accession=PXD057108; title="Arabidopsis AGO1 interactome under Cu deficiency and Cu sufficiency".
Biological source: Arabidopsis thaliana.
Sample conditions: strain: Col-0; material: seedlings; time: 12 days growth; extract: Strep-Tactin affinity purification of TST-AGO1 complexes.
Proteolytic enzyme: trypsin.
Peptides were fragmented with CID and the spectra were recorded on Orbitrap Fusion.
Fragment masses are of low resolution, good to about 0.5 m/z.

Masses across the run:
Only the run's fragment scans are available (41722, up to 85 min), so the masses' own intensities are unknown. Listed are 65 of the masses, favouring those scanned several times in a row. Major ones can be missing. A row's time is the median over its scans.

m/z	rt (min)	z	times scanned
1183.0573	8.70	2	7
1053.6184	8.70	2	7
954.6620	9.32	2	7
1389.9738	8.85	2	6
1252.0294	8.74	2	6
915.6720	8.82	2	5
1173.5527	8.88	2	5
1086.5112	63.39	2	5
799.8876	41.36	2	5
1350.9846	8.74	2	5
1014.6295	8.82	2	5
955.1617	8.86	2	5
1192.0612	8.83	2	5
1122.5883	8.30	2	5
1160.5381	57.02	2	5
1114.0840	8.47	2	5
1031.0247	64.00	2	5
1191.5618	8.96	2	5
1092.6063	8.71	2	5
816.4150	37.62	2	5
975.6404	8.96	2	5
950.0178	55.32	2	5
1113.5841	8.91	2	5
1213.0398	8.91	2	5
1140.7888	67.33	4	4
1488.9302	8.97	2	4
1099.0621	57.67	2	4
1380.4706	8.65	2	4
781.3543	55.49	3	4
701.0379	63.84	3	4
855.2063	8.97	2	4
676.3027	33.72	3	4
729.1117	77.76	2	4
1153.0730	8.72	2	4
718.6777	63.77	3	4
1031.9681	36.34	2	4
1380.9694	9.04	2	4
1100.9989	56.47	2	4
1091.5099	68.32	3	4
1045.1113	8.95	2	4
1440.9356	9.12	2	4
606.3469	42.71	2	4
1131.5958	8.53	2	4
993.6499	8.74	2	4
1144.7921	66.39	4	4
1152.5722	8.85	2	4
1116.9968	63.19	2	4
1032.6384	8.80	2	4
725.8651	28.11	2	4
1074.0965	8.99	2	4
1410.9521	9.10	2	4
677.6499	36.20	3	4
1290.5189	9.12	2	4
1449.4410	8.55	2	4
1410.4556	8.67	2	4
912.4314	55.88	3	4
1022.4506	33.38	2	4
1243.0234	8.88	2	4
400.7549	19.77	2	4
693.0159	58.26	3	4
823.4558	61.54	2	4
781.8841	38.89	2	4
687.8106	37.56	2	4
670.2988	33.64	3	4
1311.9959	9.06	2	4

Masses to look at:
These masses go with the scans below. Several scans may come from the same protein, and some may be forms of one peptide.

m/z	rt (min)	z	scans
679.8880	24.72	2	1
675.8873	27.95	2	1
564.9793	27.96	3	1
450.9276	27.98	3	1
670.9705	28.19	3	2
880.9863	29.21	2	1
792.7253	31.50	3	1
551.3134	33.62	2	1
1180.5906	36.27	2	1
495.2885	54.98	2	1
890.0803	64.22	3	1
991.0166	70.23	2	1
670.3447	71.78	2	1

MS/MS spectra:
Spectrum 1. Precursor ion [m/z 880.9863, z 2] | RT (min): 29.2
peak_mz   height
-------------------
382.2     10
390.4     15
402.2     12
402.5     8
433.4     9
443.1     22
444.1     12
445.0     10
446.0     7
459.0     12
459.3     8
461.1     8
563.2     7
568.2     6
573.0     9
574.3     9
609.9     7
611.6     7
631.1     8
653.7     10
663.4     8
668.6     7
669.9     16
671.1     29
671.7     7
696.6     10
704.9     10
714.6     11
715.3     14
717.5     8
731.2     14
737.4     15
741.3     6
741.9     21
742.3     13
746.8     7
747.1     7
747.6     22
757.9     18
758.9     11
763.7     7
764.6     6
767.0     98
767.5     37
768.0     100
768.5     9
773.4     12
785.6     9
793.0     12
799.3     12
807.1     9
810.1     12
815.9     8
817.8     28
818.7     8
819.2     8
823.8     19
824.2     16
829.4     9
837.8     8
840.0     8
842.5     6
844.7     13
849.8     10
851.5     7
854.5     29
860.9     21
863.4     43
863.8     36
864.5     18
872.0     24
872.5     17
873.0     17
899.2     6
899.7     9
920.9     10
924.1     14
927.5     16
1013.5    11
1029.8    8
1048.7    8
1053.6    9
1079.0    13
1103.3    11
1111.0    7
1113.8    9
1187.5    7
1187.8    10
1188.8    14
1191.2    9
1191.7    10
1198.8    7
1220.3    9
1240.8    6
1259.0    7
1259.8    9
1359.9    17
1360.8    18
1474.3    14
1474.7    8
Annotated peaks: 390.4 y4, 714.6 y7, 785.6 y8, 1187.8 y12, 1259.0 y13, 1359.9 y14, 402.2 b3, 574.3 b5, 863.4 b8, 696.6 y7-H2O, 1240.8 y13-H2O, 872.0 prec-H2O²⁺, 1360.8 y14 M+1
Proposed sequence: C[Carbamidomethyl]KITASSDLAPVKGSVK
Estimated confidence: 99%
Protein: Pectinesterase/pectinesterase inhibitor 18 (PME18, Q1JPL7)

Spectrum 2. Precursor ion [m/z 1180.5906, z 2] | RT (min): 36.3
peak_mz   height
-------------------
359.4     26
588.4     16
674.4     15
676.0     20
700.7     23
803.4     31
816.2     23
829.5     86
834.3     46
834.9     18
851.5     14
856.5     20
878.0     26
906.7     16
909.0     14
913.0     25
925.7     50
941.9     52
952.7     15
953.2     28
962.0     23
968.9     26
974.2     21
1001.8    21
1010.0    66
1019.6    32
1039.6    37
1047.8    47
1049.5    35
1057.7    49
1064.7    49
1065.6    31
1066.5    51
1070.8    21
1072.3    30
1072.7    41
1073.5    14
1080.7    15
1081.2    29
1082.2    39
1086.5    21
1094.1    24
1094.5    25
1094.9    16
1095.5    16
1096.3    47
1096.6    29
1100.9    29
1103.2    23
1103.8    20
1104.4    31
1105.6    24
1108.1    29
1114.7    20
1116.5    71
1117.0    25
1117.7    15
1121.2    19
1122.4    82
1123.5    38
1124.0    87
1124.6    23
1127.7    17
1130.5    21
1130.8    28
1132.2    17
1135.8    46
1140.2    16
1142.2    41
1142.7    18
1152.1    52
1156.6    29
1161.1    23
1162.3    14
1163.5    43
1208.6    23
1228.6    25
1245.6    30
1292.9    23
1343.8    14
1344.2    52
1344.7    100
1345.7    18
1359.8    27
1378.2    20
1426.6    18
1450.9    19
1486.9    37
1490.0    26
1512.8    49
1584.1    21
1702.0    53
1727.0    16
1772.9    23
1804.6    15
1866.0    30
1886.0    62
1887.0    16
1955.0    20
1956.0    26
Annotated peaks: 588.4 y5, 1359.8 y12, 1702.0 y15, 1124.0 y20²⁺, 359.4 b3, 1486.9 b13, 1772.9 b16, 1886.0 b17, 1955.0 b18-H2O, 851.5 y15²⁺ or b15²⁺, 1001.8 y18²⁺ or b9, 1116.5 y10 or b10, 1887.0 b17 M+1
Proposed sequence: NMLTAQGREDQNQNTAISIQK
Estimated confidence: 90%
Protein: Pectinesterase/pectinesterase inhibitor 18 (PME18, Q1JPL7)

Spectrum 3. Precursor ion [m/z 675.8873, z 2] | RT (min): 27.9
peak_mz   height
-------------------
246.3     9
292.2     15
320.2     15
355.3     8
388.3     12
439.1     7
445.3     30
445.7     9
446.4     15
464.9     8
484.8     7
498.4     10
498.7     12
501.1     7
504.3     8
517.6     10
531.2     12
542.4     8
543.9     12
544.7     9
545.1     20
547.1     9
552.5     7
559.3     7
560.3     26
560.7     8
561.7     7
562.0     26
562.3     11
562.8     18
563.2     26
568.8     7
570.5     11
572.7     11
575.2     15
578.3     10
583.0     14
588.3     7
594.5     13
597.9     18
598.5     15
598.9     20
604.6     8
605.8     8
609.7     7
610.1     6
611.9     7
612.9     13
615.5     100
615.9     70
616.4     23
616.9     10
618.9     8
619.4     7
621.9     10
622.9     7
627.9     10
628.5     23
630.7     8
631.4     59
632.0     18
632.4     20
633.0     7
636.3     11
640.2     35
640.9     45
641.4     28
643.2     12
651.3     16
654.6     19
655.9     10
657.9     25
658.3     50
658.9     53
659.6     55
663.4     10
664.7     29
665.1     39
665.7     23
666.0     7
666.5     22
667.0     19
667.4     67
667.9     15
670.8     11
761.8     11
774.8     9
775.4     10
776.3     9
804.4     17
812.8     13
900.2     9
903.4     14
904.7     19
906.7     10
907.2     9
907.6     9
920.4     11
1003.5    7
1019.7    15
Annotated peaks: 445.3 y4, 903.4 y8, 320.2 b3, 542.4 y5-H2O, 559.3 b5-H2O, 292.2 a3, 560.3 y5 or b5-NH3, 667.0 prec-H2O²⁺
Proposed sequence: GVYKETIDIGKK
Estimated confidence: 90%
Protein: Pectinesterase/pectinesterase inhibitor 18 (PME18, Q1JPL7)

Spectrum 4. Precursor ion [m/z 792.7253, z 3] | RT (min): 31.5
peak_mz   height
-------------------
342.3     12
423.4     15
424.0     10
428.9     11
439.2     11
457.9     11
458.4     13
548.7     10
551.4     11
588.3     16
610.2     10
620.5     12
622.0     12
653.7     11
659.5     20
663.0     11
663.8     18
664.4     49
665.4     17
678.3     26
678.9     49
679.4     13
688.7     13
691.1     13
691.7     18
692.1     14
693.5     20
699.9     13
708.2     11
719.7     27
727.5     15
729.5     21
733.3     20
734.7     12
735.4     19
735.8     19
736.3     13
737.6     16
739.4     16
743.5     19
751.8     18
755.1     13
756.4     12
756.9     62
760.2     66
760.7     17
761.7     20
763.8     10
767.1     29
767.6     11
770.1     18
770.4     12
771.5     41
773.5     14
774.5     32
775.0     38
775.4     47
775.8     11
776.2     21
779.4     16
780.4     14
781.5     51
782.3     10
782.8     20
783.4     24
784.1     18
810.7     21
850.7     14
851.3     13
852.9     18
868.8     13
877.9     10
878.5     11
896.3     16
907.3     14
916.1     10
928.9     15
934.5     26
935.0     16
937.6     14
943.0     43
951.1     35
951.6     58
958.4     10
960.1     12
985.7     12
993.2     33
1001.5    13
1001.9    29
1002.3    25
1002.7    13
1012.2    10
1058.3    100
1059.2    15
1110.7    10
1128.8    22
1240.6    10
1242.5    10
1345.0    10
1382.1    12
Annotated peaks: 588.3 y5, 659.5 y6, 760.2 y7, 951.1 y17²⁺, 1001.5 y18²⁺, 1058.3 y19²⁺, 751.8 b13²⁺, 678.9 b12-H2O²⁺
Proposed sequence: NM[Oxidation]LTAQGREDQNQNTAISIQK
Estimated confidence: 99%
Protein: Pectinesterase/pectinesterase inhibitor 18 (PME18, Q1JPL7)

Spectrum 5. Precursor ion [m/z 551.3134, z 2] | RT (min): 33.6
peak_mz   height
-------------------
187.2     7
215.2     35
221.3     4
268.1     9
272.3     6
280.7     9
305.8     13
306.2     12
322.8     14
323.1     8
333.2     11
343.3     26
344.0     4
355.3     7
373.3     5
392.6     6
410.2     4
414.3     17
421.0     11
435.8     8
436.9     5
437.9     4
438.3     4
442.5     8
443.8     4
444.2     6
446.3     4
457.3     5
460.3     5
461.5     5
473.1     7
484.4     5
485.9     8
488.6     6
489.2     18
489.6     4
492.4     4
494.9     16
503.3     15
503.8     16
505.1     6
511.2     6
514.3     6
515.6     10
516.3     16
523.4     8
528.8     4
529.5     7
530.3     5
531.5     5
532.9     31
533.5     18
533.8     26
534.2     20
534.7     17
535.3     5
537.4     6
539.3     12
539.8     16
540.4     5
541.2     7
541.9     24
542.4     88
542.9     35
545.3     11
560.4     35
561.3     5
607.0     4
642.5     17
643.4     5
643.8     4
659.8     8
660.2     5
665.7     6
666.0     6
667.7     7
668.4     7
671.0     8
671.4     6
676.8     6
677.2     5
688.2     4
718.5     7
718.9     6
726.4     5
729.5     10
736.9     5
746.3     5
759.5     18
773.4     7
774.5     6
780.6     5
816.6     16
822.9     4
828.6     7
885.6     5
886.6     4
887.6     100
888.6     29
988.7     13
Annotated peaks: 343.3 y3, 414.3 y4, 642.5 y6, 729.5 y7, 816.6 y8, 887.6 y9, 988.7 y10, 494.9 y10²⁺, 215.2 b2, 373.3 b4, 460.3 b5, 759.5 b8, 355.3 b4-H2O, 187.2 a2, 828.6 a9, 542.4 prec-H2O²⁺, 643.4 y6 M+1, 888.6 y9 M+1
Proposed sequence: ITASSDLAPVK
Estimated confidence: 99%
Protein: Pectinesterase/pectinesterase inhibitor 18 (PME18, Q1JPL7)

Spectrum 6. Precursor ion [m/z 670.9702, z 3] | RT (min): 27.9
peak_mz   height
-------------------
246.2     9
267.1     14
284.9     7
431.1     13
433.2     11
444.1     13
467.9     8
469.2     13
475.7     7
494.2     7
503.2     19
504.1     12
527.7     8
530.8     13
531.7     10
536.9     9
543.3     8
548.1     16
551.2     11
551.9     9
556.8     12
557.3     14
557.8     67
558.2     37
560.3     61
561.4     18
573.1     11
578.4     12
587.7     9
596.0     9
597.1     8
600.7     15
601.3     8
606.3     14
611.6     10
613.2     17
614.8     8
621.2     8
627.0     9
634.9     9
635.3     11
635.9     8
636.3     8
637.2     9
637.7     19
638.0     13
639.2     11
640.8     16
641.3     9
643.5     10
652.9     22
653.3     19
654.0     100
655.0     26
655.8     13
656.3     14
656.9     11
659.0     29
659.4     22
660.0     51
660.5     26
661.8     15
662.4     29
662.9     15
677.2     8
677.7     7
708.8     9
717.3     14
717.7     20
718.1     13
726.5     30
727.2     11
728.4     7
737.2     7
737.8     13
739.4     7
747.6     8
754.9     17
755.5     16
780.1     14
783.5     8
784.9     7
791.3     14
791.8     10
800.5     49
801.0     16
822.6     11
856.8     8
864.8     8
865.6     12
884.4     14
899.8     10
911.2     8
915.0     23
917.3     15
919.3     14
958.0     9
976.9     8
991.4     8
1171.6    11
Annotated peaks: -
Proposed sequence: no reliable match

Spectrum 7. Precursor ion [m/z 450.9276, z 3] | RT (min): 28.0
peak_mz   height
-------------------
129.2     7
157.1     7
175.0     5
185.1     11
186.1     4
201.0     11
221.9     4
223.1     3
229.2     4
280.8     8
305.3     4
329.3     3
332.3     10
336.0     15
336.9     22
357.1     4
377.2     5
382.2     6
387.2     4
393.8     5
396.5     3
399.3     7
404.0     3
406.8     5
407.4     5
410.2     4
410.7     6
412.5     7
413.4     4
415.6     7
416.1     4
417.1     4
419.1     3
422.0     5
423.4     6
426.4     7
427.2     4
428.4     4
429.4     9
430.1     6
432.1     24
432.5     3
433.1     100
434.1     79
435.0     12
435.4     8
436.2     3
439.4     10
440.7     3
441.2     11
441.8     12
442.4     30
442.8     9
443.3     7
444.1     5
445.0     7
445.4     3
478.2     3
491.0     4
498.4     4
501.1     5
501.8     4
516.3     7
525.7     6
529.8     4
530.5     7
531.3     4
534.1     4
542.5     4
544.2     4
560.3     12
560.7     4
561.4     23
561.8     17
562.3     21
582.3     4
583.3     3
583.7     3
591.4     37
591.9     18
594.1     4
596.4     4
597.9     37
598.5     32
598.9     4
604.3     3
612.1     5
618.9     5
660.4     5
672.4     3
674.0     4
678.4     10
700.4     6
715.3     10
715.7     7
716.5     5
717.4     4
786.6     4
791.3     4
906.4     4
Annotated peaks: 332.3 y3, 560.3 y5, 597.9 y10²⁺, 432.1 y11³⁺, 157.1 b2, 678.4 b6
Proposed sequence: GVYKETIDIGKK
Estimated confidence: 95%
Protein: Pectinesterase/pectinesterase inhibitor 18 (PME18, Q1JPL7)

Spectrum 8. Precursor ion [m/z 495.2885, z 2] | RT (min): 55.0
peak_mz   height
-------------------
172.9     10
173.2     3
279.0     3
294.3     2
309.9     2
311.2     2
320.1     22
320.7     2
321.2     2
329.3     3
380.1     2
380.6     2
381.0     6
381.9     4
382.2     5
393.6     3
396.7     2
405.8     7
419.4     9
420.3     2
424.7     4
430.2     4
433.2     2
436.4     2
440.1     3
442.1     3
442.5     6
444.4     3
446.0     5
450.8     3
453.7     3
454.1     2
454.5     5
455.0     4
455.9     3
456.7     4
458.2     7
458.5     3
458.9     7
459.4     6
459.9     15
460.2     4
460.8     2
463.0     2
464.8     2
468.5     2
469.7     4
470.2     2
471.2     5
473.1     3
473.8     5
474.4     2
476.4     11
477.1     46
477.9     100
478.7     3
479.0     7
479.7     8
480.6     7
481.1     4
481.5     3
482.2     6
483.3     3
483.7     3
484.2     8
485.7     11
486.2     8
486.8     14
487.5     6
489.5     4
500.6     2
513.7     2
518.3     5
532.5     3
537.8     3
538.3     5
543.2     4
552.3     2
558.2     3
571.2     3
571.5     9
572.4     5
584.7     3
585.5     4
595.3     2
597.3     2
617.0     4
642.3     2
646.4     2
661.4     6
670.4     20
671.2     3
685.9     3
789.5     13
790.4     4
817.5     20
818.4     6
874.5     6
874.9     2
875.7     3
Annotated peaks: 320.1 y3, 419.4 y4, 661.4 y6, 789.5 y7, 329.3 b3, 571.5 b5, 670.4 b6, 817.5 b7, 874.5 b8, 311.2 b3-H2O, 172.9 y2 or a2, 486.2 prec-H2O²⁺, 420.3 y4 M+1, 790.4 y7 M+1, 818.4 b7 M+1
Proposed sequence: SLKELVFGP
Estimated confidence: 99%
Protein: Maltose excess protein 1, chloroplastic (MEX1, Q9LF50)

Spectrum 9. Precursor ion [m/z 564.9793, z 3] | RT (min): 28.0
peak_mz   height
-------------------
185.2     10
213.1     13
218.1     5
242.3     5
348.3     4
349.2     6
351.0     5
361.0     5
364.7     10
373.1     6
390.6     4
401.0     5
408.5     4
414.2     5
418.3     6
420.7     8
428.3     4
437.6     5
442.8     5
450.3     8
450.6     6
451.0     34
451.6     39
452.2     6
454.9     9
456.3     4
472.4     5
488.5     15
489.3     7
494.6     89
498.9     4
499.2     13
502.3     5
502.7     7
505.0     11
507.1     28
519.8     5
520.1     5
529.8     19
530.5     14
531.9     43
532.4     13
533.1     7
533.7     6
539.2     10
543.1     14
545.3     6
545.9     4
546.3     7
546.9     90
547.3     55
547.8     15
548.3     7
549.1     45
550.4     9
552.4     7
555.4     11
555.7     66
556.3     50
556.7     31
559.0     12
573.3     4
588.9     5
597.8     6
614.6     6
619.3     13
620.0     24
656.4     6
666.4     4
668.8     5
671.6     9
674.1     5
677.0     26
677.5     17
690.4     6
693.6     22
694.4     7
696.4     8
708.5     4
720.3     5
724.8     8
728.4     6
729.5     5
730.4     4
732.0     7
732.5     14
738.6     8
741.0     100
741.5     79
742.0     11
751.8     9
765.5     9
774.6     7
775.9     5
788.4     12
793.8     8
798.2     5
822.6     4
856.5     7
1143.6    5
Annotated peaks: 218.1 y2, 418.3 y4, 693.6 y6, 619.3 y11²⁺, 677.0 y12²⁺, 451.6 y12³⁺, 741.0 y13²⁺, 494.6 y13³⁺, 213.1 b2, 456.3 b4, 543.1 b5, 671.6 b6, 788.4 y14-H2O²⁺, 555.7 b10-H2O²⁺, 185.2 a2, 559.0 prec-H2O³⁺
Proposed sequence: VIKDSKEAEQFTVAK
Estimated confidence: 99%
Protein: Pectinesterase/pectinesterase inhibitor 18 (PME18, Q1JPL7)

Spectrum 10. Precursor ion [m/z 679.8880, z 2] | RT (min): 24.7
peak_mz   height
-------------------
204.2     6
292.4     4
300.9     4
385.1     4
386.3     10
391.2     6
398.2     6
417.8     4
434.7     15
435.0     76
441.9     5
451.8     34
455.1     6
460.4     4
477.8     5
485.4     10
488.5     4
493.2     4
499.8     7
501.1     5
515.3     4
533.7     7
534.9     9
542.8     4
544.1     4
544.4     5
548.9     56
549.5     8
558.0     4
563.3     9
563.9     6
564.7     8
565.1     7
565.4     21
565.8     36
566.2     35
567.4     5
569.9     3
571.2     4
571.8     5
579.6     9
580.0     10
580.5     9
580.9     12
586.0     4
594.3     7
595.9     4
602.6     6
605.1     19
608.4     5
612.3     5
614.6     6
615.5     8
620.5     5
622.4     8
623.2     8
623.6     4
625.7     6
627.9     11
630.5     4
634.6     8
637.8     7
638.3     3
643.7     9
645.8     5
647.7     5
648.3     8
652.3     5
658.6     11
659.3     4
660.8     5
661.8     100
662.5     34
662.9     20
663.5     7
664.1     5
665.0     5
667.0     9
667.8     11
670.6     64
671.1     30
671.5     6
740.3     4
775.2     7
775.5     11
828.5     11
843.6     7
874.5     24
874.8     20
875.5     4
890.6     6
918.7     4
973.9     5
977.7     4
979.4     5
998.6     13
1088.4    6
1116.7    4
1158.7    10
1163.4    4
Annotated peaks: 204.2 y2, 775.5 y8, 874.5 y9, 1158.7 y12, 580.0 y12²⁺, 386.3 b4, 485.4 b5, 460.4 y5-NH3, 566.2 b6-H2O, 670.6 prec-H2O²⁺
Proposed sequence: VTANVVVAKDGTGK
Estimated confidence: 99%
Protein: Pectinesterase/pectinesterase inhibitor 18 (PME18, Q1JPL7)

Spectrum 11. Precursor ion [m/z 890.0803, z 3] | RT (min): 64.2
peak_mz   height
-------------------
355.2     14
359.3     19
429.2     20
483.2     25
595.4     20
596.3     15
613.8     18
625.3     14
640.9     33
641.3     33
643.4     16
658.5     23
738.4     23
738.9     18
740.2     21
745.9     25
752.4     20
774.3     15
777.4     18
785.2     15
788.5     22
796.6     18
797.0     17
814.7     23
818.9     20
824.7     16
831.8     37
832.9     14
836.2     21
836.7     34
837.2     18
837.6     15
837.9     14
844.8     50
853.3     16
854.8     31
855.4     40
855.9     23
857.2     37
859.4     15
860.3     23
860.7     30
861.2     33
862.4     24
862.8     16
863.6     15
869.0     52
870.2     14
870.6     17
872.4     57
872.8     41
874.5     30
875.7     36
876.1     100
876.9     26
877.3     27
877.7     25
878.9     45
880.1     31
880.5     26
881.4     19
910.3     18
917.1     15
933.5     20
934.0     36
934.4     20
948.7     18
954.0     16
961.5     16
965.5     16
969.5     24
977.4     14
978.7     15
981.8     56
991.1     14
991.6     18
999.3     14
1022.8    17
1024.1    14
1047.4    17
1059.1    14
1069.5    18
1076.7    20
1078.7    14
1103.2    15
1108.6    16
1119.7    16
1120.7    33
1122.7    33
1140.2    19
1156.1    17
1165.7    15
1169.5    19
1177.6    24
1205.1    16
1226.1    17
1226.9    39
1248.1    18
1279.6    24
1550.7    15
Annotated peaks: -
Proposed sequence: unknown

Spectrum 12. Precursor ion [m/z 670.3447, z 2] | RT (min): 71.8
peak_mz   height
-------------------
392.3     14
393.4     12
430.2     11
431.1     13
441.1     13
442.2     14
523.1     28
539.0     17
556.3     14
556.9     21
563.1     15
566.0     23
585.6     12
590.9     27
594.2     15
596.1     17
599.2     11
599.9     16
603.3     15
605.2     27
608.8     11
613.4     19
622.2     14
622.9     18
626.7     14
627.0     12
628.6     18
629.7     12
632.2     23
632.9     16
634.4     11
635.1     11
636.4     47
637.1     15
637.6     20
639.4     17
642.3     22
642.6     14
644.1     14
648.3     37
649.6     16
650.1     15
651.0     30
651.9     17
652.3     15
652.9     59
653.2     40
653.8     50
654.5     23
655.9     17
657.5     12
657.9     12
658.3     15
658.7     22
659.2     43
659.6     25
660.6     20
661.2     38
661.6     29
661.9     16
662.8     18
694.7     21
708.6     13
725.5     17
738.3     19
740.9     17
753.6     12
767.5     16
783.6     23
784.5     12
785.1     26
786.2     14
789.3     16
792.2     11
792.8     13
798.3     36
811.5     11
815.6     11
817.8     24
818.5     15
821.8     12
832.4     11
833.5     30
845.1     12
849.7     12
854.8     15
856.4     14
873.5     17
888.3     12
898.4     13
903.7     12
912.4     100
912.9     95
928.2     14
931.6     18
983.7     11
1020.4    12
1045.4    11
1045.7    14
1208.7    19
Annotated peaks: 523.1 y4, 898.4 y7, 442.2 b4, 1208.7 b10, 636.4 b6-H2O, 912.4 b8-H2O, 661.2 prec-H2O²⁺
Proposed sequence: IIQSPDYIDYL
Estimated confidence: 95%
Protein: Vacuolar protein sorting 38 (VPS38, Q8S9J3)

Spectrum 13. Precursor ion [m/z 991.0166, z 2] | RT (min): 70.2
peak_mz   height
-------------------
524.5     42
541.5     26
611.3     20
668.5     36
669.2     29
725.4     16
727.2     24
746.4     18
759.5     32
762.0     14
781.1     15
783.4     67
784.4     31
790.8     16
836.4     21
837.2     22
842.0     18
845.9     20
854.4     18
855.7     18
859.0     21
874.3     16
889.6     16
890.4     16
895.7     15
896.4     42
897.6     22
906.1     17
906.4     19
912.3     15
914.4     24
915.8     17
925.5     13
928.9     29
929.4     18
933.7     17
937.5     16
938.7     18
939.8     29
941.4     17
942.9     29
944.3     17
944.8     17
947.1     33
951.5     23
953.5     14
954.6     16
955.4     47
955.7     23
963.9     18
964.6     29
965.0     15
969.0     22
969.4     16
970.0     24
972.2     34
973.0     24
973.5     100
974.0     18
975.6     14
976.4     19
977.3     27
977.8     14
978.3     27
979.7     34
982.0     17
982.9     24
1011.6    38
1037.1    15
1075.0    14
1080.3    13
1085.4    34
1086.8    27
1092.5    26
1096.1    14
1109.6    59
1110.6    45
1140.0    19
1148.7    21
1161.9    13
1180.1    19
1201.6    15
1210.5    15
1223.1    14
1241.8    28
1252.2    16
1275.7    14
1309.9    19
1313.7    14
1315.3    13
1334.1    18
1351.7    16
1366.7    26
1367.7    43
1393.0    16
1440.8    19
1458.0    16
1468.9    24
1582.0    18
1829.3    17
Annotated peaks: 524.5 y4, 611.3 y5, 668.5 y6, 783.4 y7, 896.4 y8, 1109.6 y10, 1309.9 y12, 1366.7 y13, 933.7 y18²⁺, 759.5 b8, 1085.4 b11, 1313.7 b13, 1092.5 y10-NH3, 1440.8 b15-NH3, 982.0 prec-H2O²⁺, 784.4 y7 M+1, 1110.6 y10 M+1
Proposed sequence: DATIITGSLNVIDGSTTFR
Estimated confidence: 99%
Protein: Pectinesterase/pectinesterase inhibitor 18 (PME18, Q1JPL7)

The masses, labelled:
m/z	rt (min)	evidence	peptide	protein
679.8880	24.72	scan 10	VTANVVVAKDGTGK	PME18
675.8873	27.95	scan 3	GVYKETIDIGKK	PME18
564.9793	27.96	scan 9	VIKDSKEAEQFTVAK	PME18
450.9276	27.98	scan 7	GVYKETIDIGKK	PME18
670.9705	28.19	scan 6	unknown	-
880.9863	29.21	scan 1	C[Carbamidomethyl]KITASSDLAPVKGSVK	PME18
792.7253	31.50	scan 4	NM[Oxidation]LTAQGREDQNQNTAISIQK	PME18
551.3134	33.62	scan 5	ITASSDLAPVK	PME18
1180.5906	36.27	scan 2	NMLTAQGREDQNQNTAISIQK	PME18
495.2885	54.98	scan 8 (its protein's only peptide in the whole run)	SLKELVFGP	MEX1 (rests on one peptide)
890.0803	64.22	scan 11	unknown	-
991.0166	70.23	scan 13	DATIITGSLNVIDGSTTFR	PME18
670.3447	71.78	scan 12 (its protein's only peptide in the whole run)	IIQSPDYIDYL	VPS38 (rests on one peptide)

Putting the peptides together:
- Scans 1, 2, 3, 4, 5, 7, 9, 10 and 13: 7 peptides of Pectinesterase/pectinesterase inhibitor 18 (PME18, Q1JPL7). These scans cover residues 243-256, 282-293, 305-323, 421-458 and 524-538 of its 557 residues.